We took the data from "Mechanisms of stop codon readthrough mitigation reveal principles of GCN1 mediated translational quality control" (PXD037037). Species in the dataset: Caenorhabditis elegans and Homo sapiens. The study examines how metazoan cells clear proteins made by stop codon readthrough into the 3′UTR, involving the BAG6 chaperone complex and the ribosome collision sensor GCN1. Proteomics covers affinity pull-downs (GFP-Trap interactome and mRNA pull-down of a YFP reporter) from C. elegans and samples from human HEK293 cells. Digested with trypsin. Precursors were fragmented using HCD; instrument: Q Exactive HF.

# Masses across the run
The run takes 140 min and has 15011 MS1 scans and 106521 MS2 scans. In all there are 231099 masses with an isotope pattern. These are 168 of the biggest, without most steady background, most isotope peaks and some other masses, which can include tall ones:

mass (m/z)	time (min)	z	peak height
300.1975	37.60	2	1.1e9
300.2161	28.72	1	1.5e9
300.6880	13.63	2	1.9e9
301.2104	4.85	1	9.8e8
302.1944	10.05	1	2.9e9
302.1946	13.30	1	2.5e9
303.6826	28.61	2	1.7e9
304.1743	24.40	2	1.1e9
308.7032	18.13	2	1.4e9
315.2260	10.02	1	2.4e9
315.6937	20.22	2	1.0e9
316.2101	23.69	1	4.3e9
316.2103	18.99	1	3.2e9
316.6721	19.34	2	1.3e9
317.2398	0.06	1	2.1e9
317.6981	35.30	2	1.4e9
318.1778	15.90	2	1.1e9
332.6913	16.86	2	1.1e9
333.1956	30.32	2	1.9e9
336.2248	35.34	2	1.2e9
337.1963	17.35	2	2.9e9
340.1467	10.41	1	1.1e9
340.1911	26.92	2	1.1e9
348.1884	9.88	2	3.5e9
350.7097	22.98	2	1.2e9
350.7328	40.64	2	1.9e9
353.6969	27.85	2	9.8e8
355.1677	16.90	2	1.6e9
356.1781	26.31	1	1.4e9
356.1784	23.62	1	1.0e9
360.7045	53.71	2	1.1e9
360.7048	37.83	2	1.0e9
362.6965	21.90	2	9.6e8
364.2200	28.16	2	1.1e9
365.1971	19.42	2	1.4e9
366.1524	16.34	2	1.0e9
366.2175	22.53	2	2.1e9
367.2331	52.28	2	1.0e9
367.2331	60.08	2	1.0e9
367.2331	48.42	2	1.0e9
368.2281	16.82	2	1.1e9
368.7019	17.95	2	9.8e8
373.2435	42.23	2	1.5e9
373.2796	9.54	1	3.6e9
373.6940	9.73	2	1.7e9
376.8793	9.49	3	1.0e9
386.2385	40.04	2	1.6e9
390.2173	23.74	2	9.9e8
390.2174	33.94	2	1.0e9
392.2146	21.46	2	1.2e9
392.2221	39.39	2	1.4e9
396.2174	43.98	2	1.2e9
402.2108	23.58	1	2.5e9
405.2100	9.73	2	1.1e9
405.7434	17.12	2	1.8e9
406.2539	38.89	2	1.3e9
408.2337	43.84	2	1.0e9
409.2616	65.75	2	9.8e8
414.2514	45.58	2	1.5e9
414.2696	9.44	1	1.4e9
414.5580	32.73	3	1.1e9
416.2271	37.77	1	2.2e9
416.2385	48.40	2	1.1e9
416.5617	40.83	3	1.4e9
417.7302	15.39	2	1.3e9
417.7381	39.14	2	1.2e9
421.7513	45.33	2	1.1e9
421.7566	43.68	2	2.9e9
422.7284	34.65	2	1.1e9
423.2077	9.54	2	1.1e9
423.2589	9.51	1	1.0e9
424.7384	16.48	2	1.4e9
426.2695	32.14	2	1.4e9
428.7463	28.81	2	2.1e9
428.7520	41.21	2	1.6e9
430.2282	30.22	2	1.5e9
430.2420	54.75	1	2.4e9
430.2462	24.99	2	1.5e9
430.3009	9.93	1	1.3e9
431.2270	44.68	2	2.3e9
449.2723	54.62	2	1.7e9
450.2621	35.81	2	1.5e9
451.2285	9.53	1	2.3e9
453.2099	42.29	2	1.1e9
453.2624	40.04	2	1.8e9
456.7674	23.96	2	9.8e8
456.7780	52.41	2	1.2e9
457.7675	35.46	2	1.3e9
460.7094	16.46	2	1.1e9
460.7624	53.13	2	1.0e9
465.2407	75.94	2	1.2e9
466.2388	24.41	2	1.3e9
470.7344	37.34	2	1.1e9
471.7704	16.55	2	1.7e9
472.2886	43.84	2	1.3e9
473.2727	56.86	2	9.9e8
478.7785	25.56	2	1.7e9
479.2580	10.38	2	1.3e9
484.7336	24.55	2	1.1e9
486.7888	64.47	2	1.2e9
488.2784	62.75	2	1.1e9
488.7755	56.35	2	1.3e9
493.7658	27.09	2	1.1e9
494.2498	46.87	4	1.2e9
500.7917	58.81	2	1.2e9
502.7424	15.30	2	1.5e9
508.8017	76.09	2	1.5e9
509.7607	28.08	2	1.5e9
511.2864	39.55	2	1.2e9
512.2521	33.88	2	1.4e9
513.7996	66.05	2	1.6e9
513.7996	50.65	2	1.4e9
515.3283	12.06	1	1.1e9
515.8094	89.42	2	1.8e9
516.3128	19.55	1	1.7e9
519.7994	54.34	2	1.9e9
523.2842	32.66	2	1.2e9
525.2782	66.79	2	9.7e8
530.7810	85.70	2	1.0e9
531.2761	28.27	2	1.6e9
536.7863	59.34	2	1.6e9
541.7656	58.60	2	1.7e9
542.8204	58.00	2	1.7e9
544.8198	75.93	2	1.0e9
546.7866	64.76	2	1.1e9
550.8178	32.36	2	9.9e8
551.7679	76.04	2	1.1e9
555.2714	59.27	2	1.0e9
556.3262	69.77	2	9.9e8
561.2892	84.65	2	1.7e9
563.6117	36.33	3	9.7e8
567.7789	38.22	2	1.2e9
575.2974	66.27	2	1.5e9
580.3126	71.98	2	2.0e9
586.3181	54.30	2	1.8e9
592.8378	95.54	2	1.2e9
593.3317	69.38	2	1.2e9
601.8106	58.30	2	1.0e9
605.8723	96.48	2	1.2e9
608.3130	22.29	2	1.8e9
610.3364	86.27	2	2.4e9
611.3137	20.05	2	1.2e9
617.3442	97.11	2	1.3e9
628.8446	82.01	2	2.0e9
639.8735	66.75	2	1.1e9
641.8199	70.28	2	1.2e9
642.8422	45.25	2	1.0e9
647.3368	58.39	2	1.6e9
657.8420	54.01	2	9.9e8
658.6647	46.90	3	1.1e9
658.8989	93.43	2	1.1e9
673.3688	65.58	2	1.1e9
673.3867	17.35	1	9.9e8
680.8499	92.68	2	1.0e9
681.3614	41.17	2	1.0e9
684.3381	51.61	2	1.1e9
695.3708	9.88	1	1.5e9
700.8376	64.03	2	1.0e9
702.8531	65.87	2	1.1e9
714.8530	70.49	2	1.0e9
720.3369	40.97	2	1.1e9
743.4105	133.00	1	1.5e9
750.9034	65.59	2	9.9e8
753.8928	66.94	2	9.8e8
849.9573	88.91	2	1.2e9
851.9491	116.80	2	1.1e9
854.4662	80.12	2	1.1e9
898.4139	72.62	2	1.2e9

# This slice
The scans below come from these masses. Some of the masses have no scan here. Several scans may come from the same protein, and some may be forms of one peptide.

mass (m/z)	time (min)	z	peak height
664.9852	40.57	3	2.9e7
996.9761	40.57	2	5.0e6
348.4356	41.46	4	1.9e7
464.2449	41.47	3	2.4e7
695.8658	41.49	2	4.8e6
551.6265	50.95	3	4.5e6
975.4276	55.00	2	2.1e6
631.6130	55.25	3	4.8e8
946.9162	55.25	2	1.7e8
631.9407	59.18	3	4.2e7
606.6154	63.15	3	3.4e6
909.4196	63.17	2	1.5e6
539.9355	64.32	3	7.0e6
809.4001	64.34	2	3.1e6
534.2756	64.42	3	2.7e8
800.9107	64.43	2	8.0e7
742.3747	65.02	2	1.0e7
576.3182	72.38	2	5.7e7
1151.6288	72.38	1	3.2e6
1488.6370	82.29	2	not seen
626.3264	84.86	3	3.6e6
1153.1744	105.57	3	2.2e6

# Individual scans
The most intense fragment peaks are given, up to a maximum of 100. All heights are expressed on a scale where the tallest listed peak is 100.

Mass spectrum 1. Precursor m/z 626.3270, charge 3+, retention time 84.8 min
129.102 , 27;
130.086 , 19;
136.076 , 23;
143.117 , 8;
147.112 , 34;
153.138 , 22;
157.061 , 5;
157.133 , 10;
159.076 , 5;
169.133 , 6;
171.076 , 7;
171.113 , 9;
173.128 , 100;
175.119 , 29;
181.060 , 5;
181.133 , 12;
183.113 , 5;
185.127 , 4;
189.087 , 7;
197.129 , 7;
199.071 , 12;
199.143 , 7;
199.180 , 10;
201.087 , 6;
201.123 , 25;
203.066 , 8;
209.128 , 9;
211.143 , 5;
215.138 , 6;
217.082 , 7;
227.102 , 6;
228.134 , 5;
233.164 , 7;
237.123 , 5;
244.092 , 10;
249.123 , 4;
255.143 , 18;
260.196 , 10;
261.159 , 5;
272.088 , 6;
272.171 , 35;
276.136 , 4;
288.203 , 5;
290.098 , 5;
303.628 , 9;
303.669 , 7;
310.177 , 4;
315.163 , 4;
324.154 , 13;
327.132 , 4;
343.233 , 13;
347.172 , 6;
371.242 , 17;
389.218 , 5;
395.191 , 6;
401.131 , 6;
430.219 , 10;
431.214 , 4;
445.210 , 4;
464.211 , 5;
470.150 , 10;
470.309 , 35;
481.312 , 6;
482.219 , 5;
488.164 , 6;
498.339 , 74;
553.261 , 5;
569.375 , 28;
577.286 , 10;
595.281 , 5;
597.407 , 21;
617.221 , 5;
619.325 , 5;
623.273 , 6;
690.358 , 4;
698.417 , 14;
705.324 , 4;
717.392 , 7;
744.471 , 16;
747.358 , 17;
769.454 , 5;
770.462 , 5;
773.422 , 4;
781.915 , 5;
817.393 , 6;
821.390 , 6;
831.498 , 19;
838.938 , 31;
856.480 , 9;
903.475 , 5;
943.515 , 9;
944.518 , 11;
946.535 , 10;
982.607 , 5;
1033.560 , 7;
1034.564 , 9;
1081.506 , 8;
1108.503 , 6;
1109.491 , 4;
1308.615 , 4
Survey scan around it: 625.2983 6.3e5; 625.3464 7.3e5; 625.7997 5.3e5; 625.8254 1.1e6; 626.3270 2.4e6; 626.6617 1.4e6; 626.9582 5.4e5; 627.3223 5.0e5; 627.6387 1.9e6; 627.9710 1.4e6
Top candidate: TVNELQNLSSAEVVVPR and a sodium ion in place of a proton (+21.982 Da), position not fixed by the fragments
Reliability: 90%
Protein: Insulin-like growth factor 2 mRNA-binding protein 3 (IGF2BP3, O00425, Homo sapiens)
Peak assignments: 175.119 (y1), 272.171 (y2), 371.242 (y3), 470.309 (y4), 569.375 (y5), 698.417 (y6), 769.454 (y7), 856.480 (y8), 943.515 (y9), 781.915 (y14++), 838.938 (y15++), 201.123 (b2), 315.163 (b3), 821.390 (b7), 1108.503 (b10), 1308.615 (b12), 255.143 (y2-NH3), 183.113 (b2-H2O), 173.128 (a2)

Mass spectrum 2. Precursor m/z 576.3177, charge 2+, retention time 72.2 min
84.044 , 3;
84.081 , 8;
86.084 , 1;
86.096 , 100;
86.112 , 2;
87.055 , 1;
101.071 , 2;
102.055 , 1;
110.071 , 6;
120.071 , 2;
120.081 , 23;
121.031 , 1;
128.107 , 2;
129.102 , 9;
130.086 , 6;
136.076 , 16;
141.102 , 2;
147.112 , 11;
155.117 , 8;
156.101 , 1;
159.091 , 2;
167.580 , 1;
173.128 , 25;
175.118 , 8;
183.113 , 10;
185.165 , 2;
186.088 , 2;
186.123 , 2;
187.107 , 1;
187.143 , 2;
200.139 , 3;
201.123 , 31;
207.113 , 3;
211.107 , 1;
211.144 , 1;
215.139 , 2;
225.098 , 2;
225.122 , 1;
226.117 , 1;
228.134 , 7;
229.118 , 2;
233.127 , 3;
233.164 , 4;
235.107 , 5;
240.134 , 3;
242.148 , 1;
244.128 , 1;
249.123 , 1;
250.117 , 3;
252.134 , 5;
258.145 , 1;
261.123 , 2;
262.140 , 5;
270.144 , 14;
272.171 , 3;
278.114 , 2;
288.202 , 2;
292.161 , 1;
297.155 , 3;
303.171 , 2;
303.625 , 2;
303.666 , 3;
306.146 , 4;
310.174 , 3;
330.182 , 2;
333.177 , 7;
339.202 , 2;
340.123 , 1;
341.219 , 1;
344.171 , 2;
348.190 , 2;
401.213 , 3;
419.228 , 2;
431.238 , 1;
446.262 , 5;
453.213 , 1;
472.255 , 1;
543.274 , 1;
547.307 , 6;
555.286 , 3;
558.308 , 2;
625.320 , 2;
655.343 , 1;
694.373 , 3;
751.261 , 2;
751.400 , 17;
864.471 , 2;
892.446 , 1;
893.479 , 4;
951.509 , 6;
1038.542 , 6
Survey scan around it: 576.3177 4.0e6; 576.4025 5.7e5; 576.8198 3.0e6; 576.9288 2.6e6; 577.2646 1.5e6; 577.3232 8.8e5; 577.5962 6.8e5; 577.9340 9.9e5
Top candidate: ISSIGFTLADK
Reliability: 99%
Protein: Complex I intermediate-associated protein 30, mitochondrial (NDUFAF1, Q9Y375, Homo sapiens)
Peak assignments: 147.112 (y1), 262.140 (y2), 333.177 (y3), 446.262 (y4), 547.307 (y5), 694.373 (y6), 751.400 (y7), 864.471 (y8), 951.509 (y9), 1038.542 (y10), 201.123 (b2), 129.102 (y1-H2O), 130.086 (y1-NH3), 244.128 (y2-H2O), 183.113 (b2-H2O), 270.144 (b3-H2O), 173.128 (a2), 187.143 (int TL-CO), 215.139 (int TL), 240.134 (int SIG-H2O), 249.123 (int FT), 258.145 (int SIG), 306.146 (int GFT), 419.228 (int IGFT), 84.081 (Imm-K-NH3), 86.096 (Imm-L/I), 120.081 (Imm-F)

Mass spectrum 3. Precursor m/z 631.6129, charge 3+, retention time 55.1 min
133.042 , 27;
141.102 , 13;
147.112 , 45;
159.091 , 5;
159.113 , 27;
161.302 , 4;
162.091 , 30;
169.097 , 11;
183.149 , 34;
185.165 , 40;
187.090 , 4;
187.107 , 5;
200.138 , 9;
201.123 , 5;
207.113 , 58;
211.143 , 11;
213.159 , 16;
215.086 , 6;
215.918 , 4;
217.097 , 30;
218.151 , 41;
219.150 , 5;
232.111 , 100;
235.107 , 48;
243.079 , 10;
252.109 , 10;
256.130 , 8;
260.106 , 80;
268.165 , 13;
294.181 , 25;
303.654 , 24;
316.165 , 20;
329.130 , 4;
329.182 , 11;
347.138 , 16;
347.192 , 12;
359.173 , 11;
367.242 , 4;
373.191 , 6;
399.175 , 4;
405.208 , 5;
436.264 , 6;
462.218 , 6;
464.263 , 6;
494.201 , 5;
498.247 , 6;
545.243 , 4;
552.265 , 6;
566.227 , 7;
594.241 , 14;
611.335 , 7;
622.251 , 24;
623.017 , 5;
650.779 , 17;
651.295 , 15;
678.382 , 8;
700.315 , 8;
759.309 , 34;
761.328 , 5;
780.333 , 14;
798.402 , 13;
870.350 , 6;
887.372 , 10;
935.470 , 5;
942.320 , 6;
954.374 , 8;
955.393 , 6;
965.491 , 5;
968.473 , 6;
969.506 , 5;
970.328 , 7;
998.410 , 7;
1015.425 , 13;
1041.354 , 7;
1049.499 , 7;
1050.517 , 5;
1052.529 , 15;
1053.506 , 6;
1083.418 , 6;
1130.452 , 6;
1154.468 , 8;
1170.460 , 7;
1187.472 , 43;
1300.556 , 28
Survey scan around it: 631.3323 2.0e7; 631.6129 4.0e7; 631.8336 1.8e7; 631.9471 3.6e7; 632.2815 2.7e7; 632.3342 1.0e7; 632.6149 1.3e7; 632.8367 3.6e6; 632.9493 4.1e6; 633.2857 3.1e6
Top candidate: FSVC(+57.02)VLGDQQHC(+57.02)DEAK
Reliability: 99%
Protein: Large ribosomal subunit protein uL1 (RPL10A, P62906, Homo sapiens)
Peak assignments: 147.112 (y1), 218.151 (y2), 347.192 (y3), 462.218 (y4), 622.251 (y5), 759.309 (y6), 887.372 (y7), 1015.425 (y8), 1130.452 (y9), 1187.472 (y10), 594.241 (y10++), 1300.556 (y11), 650.779 (y11++), 700.315 (y12++), 780.333 (y13++), 235.107 (b2), 494.201 (b4), 200.138 (y2-H2O), 201.123 (y2-NH3), 329.182 (y3-H2O), 217.097 (b2-H2O), 316.165 (b3-H2O), 207.113 (a2), 159.113 (int SV-CO), 169.097 (int SV-H2O), 187.107 (int SV), 232.111 (int VC(+57.02)-CO), 260.106 (int VC(+57.02)), 329.130 (int SVC(+57.02)-H2O), 347.138 (int SVC(+57.02)), 359.173 (int VC(+57.02)V), 373.191 (int C(+57.02)VL), 133.042 (Imm-C(cam))
Probable co-eluting peptide: LVNHFVEEFK [z=2] - 213.159 (b2), 294.181 (y2), 464.263 (b4), 552.265 (y4), 798.402 (y6), 1049.499 (y8)

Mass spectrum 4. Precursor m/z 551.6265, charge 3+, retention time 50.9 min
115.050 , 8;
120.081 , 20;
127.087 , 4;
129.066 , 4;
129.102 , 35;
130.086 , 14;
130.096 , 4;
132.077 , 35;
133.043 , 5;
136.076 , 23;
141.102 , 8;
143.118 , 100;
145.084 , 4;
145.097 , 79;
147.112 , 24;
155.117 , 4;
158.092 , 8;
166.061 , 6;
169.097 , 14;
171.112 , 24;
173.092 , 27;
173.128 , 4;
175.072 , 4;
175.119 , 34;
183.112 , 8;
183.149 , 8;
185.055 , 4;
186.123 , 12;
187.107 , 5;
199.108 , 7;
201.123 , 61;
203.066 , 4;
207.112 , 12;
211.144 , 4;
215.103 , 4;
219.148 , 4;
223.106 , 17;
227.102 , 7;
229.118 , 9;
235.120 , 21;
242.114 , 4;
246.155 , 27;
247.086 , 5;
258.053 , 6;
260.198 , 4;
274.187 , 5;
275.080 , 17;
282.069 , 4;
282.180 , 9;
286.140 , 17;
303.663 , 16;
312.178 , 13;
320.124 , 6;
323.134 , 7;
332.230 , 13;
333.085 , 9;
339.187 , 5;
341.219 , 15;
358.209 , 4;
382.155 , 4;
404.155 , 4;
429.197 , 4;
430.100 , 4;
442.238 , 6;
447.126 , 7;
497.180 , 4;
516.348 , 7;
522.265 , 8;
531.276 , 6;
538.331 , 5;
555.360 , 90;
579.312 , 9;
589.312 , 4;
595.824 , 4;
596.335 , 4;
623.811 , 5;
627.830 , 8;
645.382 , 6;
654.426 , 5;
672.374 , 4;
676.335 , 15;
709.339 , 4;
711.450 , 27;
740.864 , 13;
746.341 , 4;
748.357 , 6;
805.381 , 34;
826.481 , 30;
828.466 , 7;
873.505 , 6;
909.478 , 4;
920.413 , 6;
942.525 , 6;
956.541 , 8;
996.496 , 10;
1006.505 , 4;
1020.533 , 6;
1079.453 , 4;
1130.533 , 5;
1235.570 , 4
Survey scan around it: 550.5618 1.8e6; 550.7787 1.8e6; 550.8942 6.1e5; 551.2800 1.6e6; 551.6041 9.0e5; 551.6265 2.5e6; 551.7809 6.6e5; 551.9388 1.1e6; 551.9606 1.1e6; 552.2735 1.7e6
Top candidate: AVDIPHM(+15.99)DIEALK(+57.02)K
Reliability: 75%
Protein: Large ribosomal subunit protein uL1 (RPL10A, P62906, Homo sapiens), if the peptide is right
Peak assignments: 147.112 (y1), 332.230 (y2), 516.348 (y4), 645.382 (y5), 873.505 (y7), 1020.533 (y8), 579.312 (y9++), 627.830 (y10++), 171.112 (b2), 286.140 (b3), 129.102 (y1-H2O), 130.086 (y1-NH3), 956.541 (y8-CH4SO), 143.118 (a2)

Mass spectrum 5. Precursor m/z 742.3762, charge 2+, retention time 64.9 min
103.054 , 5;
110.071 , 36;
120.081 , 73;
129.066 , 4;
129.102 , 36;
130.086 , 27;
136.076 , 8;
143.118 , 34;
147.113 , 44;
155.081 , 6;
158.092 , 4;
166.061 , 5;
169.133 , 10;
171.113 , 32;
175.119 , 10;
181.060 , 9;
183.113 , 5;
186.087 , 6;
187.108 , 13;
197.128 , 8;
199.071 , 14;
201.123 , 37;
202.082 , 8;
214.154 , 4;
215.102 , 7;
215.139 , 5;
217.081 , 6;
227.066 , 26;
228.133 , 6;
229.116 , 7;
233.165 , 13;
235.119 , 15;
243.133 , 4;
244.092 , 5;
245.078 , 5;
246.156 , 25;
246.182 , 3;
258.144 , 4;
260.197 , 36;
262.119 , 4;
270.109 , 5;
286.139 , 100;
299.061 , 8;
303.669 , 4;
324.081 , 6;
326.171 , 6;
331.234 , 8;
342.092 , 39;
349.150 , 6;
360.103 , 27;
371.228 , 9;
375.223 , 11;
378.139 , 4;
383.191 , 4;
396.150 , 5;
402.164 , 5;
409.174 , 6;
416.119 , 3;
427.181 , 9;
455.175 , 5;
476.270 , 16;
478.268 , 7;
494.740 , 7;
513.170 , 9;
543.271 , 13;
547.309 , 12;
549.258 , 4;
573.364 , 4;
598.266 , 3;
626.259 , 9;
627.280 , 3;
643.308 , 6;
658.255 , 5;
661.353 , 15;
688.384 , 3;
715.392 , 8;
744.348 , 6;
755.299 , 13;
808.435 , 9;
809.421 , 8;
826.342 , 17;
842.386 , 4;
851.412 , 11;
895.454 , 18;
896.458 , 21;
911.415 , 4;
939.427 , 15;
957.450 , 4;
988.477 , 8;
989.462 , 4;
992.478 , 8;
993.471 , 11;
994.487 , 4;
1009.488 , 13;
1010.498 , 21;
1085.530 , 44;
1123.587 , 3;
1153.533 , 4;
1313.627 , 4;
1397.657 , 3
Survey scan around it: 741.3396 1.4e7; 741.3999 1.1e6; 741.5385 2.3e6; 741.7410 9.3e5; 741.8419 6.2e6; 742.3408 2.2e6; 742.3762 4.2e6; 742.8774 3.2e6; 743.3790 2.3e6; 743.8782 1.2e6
Top candidate: AVDIPHM(+31.99)DIEALK
Reliability: 90%
Protein: Large ribosomal subunit protein uL1 (RPL10A, P62906, Homo sapiens)
Peak assignments: 147.113 (y1), 260.197 (y2), 331.234 (y3), 573.364 (y5), 688.384 (y6), 851.412 (y7), 988.477 (y8), 494.740 (y8++), 1085.530 (y9), 543.271 (y9++), 1313.627 (y11), 171.113 (b2), 286.139 (b3), 1153.533 (b10), 129.102 (y1-H2O), 130.086 (y1-NH3), 478.268 (b5-H2O), 143.118 (a2), 258.144 (a3), 326.171 (int DIP), 626.259 (int PHM(+31.99)DI), 755.299 (int PHM(+31.99)DIE), 110.071 (Imm-H)

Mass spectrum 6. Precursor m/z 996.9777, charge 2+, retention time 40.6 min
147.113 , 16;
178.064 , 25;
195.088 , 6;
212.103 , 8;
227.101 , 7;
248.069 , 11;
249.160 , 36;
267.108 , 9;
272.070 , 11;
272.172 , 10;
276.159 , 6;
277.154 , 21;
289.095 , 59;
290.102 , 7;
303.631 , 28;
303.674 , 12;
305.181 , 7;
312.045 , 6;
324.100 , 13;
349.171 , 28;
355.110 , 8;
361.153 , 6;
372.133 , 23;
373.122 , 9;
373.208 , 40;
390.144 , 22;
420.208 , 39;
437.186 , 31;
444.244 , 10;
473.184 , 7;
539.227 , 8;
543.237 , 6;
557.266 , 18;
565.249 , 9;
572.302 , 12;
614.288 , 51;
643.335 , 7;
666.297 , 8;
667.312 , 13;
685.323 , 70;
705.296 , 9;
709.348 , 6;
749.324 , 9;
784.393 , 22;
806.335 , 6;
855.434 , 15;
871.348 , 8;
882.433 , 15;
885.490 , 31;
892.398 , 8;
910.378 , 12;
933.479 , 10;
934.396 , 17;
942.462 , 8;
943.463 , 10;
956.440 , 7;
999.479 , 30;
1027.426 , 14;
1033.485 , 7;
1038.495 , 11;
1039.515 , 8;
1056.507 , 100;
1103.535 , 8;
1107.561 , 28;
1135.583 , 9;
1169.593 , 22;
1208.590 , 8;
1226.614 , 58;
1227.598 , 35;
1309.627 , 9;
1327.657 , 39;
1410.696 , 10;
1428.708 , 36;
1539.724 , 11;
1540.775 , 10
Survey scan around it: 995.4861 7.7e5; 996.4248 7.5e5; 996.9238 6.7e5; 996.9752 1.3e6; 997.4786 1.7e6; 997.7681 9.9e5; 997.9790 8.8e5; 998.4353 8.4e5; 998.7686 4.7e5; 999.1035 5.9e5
Top candidate: LYC(+57.02)QTTGLGGSAVAGHASDK
Reliability: 99%
Protein: Cytochrome c oxidase assembly protein COX11, mitochondrial (COX11, Q9Y6N1, Homo sapiens)
Peak assignments: 147.113 (y1), 349.171 (y3), 420.208 (y4), 557.266 (y5), 614.288 (y6), 685.323 (y7), 784.393 (y8), 855.434 (y9), 942.462 (y10), 999.479 (y11), 1056.507 (y12), 1169.593 (y13), 1226.614 (y14), 1327.657 (y15), 1428.708 (y16), 277.154 (b2), 437.186 (b3), 565.249 (b4), 666.297 (b5), 667.312 (y7-H2O), 1038.495 (y12-H2O), 1208.590 (y14-H2O), 1410.696 (y16-H2O), 1539.724 (y17-NH3), 749.324 (b6-H2O), 1033.485 (b10-H2O), 249.160 (a2), 195.088 (int GH), 289.095 (int C(+57.02)Q), 324.100 (int YC(+57.02)), 372.133 (int C(+57.02)QT-H2O), 390.144 (int C(+57.02)QT), 943.463 (y10 iso1)
Probable co-eluting peptide: EHASC(+57.02)GQTGVENM(+15.99)QNTQAM(+15.99)ELAGAAPEK [z=3] - 267.108 (b2), 373.208 (y3), 444.244 (y4), 572.302 (y6), 643.335 (y7), 1027.426 (b10), 1103.535 (y11)

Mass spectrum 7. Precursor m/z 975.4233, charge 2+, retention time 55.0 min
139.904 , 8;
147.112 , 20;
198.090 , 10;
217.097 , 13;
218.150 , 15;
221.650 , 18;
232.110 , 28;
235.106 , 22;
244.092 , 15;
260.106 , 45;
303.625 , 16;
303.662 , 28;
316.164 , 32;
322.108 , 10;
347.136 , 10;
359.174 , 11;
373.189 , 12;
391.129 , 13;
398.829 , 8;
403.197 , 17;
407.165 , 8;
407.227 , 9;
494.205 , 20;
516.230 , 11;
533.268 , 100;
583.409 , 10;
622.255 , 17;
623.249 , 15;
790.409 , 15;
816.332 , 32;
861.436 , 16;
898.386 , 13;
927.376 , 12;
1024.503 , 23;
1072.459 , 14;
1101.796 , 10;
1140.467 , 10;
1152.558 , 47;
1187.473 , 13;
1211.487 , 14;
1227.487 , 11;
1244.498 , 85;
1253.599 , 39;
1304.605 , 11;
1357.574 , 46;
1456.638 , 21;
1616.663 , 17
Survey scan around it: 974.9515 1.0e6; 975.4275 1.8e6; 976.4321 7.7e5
Compared with scan 3, the neutral mass is about 57.02 Da heavier. Recurring here: that scan's b2, b4, y1, y2 and y5. Shifted by that mass: that scan's y6 to 816.332, y8 to 1072.459, y9 to 1187.473, y10 to 1244.498, y11 to 1357.574.
Top candidate: FSVC(+57.02)VLGDQQH(+57.02)C(+57.02)DEAK
Reliability: 75%
Protein: Large ribosomal subunit protein uL1 (RPL10A, P62906, Homo sapiens), if the peptide is right
Peak assignments: 147.112 (y1), 218.150 (y2), 622.255 (y5), 816.332 (y6), 1072.459 (y8), 1187.473 (y9), 1244.498 (y10), 1357.574 (y11), 1456.638 (y12), 1616.663 (y13), 235.106 (b2), 494.205 (b4), 927.376 (y7-NH3), 1227.487 (y10-NH3), 217.097 (b2-H2O), 316.164 (b3-H2O), 347.136 (int SVC(+57.02)), 359.174 (int VC(+57.02)V), 373.189 (int C(+57.02)VL)

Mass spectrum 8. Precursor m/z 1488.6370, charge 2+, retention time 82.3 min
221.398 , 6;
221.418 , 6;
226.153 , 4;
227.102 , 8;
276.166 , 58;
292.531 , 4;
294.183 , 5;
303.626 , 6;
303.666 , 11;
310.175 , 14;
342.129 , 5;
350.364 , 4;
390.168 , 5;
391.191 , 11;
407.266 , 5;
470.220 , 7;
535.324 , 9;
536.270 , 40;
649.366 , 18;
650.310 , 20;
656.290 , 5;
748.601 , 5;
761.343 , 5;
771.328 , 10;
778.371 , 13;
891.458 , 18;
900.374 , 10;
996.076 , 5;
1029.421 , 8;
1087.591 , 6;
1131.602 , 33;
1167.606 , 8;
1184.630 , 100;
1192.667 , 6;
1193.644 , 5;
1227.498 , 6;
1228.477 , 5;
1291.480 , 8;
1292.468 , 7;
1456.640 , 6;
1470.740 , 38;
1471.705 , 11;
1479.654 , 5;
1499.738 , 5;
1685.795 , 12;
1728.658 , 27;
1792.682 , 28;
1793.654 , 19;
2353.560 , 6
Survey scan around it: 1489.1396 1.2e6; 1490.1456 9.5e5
Top candidate: KPEDWDEEM(+15.99)DGEWEPPVIQNPEYK
Reliability: 90%
Protein: Calreticulin (CALR, P27797, Homo sapiens)
Peak assignments: 310.175 (y2), 536.270 (y4), 650.310 (y5), 778.371 (y6), 891.458 (y7), 1087.591 (y9), 1184.630 (y10), 1499.738 (y12), 1685.795 (y14), 226.153 (b2), 470.220 (b4), 771.328 (b6), 900.374 (b7), 1029.421 (b8), 1291.480 (b10), 1792.682 (b14), 761.343 (y6-NH3), 1167.606 (y10-NH3), 1728.658 (b14-CH4SO), 1456.640 (p-CH4SO++), 1479.654 (p-H2O++), 227.102 (int PE), 294.183 (int PPV), 342.129 (int PED), 390.168 (int PEY), 407.266 (int PPVI), 535.324 (int PPVIQ), 649.366 (int PPVIQN)

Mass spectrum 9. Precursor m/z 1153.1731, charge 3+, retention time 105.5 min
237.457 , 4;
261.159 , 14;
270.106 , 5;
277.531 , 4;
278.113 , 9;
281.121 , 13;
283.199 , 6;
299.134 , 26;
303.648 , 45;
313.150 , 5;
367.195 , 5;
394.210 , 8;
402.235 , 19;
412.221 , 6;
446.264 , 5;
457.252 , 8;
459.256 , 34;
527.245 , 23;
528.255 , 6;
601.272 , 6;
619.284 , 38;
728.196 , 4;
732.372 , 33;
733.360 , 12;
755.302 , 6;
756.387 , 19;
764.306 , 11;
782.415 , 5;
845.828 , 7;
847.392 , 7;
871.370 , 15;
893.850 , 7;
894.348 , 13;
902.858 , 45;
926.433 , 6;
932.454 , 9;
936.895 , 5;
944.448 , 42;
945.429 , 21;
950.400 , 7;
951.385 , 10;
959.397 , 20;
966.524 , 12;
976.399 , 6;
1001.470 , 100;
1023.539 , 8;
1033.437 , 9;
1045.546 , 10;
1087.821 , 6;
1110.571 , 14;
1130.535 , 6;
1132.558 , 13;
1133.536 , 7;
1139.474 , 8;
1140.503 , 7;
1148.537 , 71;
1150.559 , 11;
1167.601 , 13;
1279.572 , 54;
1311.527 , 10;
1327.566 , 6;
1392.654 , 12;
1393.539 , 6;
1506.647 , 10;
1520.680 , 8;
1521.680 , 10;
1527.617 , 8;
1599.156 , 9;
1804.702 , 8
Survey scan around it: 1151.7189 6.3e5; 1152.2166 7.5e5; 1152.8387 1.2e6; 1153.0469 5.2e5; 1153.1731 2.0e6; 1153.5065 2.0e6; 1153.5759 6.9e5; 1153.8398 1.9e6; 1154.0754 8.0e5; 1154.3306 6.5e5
Top candidate: LFPN(+0.98)SLDQTDMHGDSEYNIMFGPDIC(+57.02)GPGTK
Reliability: 50%
Other possibilities: LFPNSLDQTDMHGDSEYNIMFGPDIC(+57.02)GPGTK as its M+1 isotope 15%; LFPNSLDQ(+0.98)TDMHGDSEYNIMFGPDIC(+57.02)GPGTK 15%; LFPNSLDQTDMHGDSEYN(+0.98)IMFGPDIC(+57.02)GPGTK 5%
Protein: Calreticulin (CALR, P27797, Homo sapiens)
Peak assignments for the first candidate: 402.235 (y4), 459.256 (y5), 619.284 (y6), 732.372 (y7), 847.392 (y8), 944.448 (y9), 1001.470 (y10), 1148.537 (y11), 1279.572 (y12), 1392.654 (y13), 1599.156 (y29++), 261.159 (b2), 976.399 (b17++), 1033.437 (b18++), 601.272 (y6-H2O), 926.433 (y9-H2O), 1130.535 (y11-H2O), 270.106 (int GPD), 278.113 (int YN), 313.150 (int GPGT)

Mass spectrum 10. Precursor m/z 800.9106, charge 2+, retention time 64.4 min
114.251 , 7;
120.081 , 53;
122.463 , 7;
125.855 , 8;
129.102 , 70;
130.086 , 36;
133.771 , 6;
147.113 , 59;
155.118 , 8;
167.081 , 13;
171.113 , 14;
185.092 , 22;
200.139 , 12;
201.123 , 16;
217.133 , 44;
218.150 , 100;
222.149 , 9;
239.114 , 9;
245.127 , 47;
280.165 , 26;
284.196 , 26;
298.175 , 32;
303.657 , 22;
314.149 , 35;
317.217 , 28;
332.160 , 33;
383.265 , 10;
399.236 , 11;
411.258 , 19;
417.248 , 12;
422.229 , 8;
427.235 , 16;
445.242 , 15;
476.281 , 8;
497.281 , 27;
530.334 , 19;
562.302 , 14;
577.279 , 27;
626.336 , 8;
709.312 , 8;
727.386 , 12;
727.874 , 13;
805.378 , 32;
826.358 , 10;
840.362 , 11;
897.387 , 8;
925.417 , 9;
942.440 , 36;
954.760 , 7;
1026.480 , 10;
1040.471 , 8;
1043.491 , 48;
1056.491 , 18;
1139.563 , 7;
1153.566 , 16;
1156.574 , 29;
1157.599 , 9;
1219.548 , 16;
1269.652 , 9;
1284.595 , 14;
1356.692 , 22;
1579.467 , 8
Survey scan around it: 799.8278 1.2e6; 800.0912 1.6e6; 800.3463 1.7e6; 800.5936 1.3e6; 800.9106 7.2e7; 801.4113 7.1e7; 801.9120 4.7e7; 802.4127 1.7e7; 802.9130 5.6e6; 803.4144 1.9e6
Top candidate: FPSLLTHNENMVAK
Reliability: 99%
Protein: Large ribosomal subunit protein uL1 (RPL10A, P62906, Homo sapiens)
Peak assignments: 147.113 (y1), 218.150 (y2), 317.217 (y3), 562.302 (y5), 805.378 (y7), 942.440 (y8), 1043.491 (y9), 1156.574 (y10), 1269.652 (y11), 1356.692 (y12), 727.386 (y13++), 245.127 (b2), 332.160 (b3), 445.242 (b4), 1153.566 (b10), 577.279 (b10++), 1284.595 (b11), 129.102 (y1-H2O), 130.086 (y1-NH3), 200.139 (y2-H2O), 201.123 (y2-NH3), 925.417 (y8-NH3), 1026.480 (y9-NH3), 1139.563 (y10-NH3), 626.336 (y11-H2O++), 314.149 (b3-H2O), 427.235 (b4-H2O), 217.133 (a2), 417.248 (a4), 167.081 (int PS-H2O), 185.092 (int PS), 239.114 (int TH), 280.165 (int PSL-H2O), 298.175 (int PSL), 411.258 (int PSLL), 120.081 (Imm-F)
Probable co-eluting peptide: VALVYGQMNEPPGAR [z=2] - 171.113 (b2), 284.196 (b3), 383.265 (b4), 497.281 (y5), 1056.491 (y10), 1219.548 (y11)

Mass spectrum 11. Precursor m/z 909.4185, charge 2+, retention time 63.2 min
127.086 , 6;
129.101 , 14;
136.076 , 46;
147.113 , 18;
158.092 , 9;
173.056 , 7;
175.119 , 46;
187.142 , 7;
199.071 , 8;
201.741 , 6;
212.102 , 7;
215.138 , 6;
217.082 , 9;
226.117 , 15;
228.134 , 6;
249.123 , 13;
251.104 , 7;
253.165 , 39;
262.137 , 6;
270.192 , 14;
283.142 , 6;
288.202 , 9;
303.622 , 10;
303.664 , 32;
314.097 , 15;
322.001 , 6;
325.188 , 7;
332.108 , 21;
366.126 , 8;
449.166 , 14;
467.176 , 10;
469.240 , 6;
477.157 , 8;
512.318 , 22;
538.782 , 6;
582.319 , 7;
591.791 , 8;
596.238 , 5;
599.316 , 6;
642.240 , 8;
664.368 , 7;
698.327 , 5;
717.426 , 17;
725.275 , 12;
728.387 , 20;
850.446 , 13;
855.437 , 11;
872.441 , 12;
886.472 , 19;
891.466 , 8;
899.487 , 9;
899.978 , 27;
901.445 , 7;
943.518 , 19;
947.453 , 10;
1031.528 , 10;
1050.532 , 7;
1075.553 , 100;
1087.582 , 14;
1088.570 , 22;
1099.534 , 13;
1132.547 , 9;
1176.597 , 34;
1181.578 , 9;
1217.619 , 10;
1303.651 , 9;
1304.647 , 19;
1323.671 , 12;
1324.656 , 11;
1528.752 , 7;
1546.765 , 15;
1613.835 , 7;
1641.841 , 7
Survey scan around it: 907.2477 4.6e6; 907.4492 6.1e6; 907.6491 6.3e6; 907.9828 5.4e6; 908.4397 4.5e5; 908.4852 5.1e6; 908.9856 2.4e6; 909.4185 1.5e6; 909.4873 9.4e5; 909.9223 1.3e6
Top candidate: ESDYFTPQGEFRVDK
Reliability: 99%
Protein: Dolichyl-diphosphooligosaccharide--protein glycosyltransferase subunit STT3B (STT3B, Q8TCJ2, Homo sapiens)
Peak assignments: 147.113 (y1), 262.137 (y2), 664.368 (y5), 850.446 (y7), 1075.553 (y9), 1176.597 (y10), 1323.671 (y11), 217.082 (b2), 332.108 (b3), 642.240 (b5), 129.101 (y1-H2O), 199.071 (b2-H2O), 314.097 (b3-H2O), 477.157 (b4-H2O), 725.275 (b6-H2O), 283.142 (int PQG), 136.076 (Imm-Y)
Probable co-eluting peptide: LRLESEGSPETLTNLR [z=2] - 175.119 (y1), 270.192 (b2), 288.202 (y2), 512.318 (b4), 717.426 (y6), 872.441 (b8), 943.518 (y8), 1303.651 (y12)

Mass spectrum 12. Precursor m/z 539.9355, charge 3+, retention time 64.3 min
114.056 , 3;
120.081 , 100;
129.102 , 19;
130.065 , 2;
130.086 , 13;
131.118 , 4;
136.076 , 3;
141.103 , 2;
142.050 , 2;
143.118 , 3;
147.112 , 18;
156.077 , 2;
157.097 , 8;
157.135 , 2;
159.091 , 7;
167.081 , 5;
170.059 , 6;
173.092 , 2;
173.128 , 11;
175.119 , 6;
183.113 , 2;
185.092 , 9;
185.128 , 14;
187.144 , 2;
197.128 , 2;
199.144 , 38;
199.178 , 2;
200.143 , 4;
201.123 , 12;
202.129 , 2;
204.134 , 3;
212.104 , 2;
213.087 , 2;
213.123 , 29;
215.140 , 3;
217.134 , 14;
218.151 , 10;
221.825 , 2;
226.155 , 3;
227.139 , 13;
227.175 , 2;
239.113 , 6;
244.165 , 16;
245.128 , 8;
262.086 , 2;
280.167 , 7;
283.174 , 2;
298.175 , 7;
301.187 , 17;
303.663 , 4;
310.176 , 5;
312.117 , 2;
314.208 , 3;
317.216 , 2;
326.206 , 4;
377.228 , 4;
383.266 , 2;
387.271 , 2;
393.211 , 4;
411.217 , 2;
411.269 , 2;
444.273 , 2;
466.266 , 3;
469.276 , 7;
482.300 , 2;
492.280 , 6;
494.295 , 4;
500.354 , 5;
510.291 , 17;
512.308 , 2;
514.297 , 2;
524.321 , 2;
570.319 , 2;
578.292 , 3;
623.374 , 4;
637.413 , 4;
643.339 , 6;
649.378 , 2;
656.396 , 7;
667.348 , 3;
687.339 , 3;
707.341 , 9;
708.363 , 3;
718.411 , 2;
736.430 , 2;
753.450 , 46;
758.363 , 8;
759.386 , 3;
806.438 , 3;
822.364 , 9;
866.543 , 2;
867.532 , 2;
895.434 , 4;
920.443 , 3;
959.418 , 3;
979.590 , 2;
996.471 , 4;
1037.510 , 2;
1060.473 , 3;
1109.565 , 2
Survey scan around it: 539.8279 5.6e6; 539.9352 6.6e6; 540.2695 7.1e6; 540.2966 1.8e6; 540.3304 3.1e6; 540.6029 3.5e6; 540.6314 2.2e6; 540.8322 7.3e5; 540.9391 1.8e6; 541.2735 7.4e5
Compared with scan 10, the neutral mass is about 16.98 Da heavier. Recurring here: scan 10's b2, y1, y2 and y3. Moved by the same mass: scan 10's y7 to 822.364, y8 to 959.418, y9 to 1060.473.
Top candidate: FPSLLTHN(+0.98)ENM(+15.99)VAK
Reliability: 98%
Protein: Large ribosomal subunit protein uL1 (RPL10A, P62906, Homo sapiens)
Peak assignments: 147.112 (y1), 218.151 (y2), 317.216 (y3), 578.292 (y5), 707.341 (y6), 822.364 (y7), 959.418 (y8), 1060.473 (y9), 687.339 (y12++), 245.128 (b2), 129.102 (y1-H2O), 130.086 (y1-NH3), 201.123 (y2-NH3), 514.297 (y5-CH4SO), 643.339 (y6-CH4SO), 758.363 (y7-CH4SO), 996.471 (y9-CH4SO), 217.134 (a2), 280.167 (int PSL-H2O), 298.175 (int PSL), 314.208 (int SLL), 512.308 (int PSLLT), 120.081 (Imm-F)

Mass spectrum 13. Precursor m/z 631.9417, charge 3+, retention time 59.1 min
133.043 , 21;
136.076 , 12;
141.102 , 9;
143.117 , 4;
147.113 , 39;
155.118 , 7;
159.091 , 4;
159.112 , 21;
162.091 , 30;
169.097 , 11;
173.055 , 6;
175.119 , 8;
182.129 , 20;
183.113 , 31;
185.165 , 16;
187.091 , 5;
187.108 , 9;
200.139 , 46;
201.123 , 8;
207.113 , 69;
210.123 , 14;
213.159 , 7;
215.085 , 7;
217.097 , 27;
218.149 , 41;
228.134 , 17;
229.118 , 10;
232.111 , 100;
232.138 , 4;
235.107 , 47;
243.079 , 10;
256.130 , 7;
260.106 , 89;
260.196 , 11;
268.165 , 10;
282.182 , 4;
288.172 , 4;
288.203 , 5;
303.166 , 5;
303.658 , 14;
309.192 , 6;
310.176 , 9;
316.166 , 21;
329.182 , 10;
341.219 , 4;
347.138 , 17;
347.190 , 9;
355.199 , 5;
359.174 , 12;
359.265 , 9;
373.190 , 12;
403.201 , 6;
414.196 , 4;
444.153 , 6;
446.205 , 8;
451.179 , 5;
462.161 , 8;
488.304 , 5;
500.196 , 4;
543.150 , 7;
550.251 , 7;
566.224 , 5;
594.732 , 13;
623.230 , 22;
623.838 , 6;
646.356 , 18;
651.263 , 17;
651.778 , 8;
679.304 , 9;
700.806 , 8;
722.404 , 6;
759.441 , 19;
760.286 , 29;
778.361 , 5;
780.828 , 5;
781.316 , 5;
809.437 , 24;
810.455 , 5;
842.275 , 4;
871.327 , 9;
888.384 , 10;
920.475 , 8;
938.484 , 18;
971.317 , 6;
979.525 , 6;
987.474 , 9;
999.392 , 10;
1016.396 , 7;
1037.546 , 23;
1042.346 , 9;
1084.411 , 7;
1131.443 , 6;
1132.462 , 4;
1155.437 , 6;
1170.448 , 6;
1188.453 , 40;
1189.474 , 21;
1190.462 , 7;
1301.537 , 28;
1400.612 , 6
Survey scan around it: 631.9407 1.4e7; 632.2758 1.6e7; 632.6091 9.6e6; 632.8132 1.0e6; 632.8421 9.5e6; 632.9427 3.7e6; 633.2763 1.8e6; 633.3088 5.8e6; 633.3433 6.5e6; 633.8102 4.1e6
Top candidate: none found

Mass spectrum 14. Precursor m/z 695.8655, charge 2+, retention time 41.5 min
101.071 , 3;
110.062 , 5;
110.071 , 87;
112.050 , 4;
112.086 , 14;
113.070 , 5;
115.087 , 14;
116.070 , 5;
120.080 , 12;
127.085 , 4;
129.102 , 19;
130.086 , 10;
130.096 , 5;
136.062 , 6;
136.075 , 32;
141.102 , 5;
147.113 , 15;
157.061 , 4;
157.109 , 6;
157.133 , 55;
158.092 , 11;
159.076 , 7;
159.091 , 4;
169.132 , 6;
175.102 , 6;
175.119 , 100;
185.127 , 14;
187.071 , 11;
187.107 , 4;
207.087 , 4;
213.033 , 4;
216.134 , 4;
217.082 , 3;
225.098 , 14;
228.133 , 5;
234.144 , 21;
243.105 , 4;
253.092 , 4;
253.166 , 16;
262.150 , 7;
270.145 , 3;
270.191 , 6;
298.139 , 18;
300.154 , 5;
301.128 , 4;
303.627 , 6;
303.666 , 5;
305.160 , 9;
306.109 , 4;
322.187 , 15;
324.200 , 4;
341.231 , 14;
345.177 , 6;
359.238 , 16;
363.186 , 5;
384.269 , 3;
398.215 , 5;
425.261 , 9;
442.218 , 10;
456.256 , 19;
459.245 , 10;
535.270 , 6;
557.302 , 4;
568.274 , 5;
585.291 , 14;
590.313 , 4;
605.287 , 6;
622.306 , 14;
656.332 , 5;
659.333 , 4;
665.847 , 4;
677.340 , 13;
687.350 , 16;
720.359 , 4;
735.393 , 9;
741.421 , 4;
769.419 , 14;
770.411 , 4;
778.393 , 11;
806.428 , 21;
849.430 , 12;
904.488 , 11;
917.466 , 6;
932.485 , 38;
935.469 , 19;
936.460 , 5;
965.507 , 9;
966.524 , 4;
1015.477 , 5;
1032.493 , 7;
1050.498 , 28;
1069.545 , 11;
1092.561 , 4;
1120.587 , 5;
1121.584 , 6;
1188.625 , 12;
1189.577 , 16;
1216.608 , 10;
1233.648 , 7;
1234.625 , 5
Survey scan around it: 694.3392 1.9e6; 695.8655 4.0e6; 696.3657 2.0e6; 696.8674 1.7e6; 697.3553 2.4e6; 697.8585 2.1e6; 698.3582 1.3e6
Top candidate: AIRDEAIYHFR
Reliability: 99%
Protein: Complex I intermediate-associated protein 30, mitochondrial (NDUFAF1, Q9Y375, Homo sapiens)
Peak assignments: 175.119 (y1), 322.187 (y2), 459.245 (y3), 622.306 (y4), 735.393 (y5), 806.428 (y6), 935.469 (y7), 1050.498 (y8), 185.127 (b2), 341.231 (b3), 456.256 (b4), 585.291 (b5), 656.332 (b6), 769.419 (b7), 932.485 (b8), 1069.545 (b9), 535.270 (b9++), 1216.608 (b10), 157.109 (y1-H2O), 158.092 (y1-NH3), 305.160 (y2-NH3), 442.218 (y3-NH3), 605.287 (y4-NH3), 917.466 (y7-H2O), 1032.493 (y8-H2O), 1189.577 (y9-NH3), 324.200 (b3-NH3), 568.274 (b5-NH3), 157.133 (a2), 557.302 (a5), 741.421 (a7), 904.488 (a8), 687.350 (p-NH3++), 270.191 (int IR), 301.128 (int YH), 110.071 (Imm-H), 112.086 (Imm-R-NH3), 120.080 (Imm-F), 136.075 (Imm-Y)
Probable co-eluting peptide: DALNQATSQVESK [z=2] - 147.113 (y1), 187.071 (b2), 234.144 (y2), 300.154 (b3), 363.186 (y3), 590.313 (y5), 677.340 (y6), 778.393 (y7), 849.430 (y8)

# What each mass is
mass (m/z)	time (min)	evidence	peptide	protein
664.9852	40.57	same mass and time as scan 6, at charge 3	LYC(+57.02)QTTGLGGSAVAGHASDK	COX11
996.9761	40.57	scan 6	LYC(+57.02)QTTGLGGSAVAGHASDK	COX11
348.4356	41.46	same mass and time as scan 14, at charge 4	AIRDEAIYHFR	NDUFAF1
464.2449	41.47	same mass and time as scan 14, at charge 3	AIRDEAIYHFR	NDUFAF1
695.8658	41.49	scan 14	AIRDEAIYHFR	NDUFAF1
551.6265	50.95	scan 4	AVDIPHM(+15.99)DIEALK(+57.02)K (uncertain)	RPL10A, if the peptide is right
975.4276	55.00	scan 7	FSVC(+57.02)VLGDQQH(+57.02)C(+57.02)DEAK (uncertain)	RPL10A, if the peptide is right
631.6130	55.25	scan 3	FSVC(+57.02)VLGDQQHC(+57.02)DEAK	RPL10A
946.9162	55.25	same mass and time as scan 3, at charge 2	FSVC(+57.02)VLGDQQHC(+57.02)DEAK	RPL10A
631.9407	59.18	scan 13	unassigned	-
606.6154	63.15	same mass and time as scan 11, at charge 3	ESDYFTPQGEFRVDK	STT3B
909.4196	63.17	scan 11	ESDYFTPQGEFRVDK	STT3B
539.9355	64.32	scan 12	FPSLLTHN(+0.98)ENM(+15.99)VAK	RPL10A
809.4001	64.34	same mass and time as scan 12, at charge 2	FPSLLTHN(+0.98)ENM(+15.99)VAK	RPL10A
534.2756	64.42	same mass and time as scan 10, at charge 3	FPSLLTHNENMVAK	RPL10A
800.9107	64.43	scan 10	FPSLLTHNENMVAK	RPL10A
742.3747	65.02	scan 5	AVDIPHM(+31.99)DIEALK	RPL10A
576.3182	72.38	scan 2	ISSIGFTLADK	NDUFAF1
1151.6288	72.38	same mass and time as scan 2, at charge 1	ISSIGFTLADK	NDUFAF1
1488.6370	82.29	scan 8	KPEDWDEEM(+15.99)DGEWEPPVIQNPEYK	CALR
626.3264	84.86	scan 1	TVNELQNLSSAEVVVPR with a sodium ion in place of a proton (+21.982 Da) (unlocalised)	IGF2BP3
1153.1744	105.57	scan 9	LFPN(+0.98)SLDQTDMHGDSEYNIMFGPDIC(+57.02)GPGTK (modification uncertain)	CALR

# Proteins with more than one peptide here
- Scans 2 and 14: 2 peptides of Complex I intermediate-associated protein 30, mitochondrial (NDUFAF1, Q9Y375, Homo sapiens). These scans cover residues 85-95 and 279-289 of its 327 residues.
- Scans 3, 5, 10 and 12: 3 peptides of Large ribosomal subunit protein uL1 (RPL10A, P62906, Homo sapiens). These scans cover residues 63-91 and 134-147 of its 217 residues. Scans 4 and 7 may belong here too.
- Scans 8 and 9: 2 peptides of Calreticulin (CALR, P27797, Homo sapiens). These scans cover residues 112-142 and 249-272 of its 417 residues.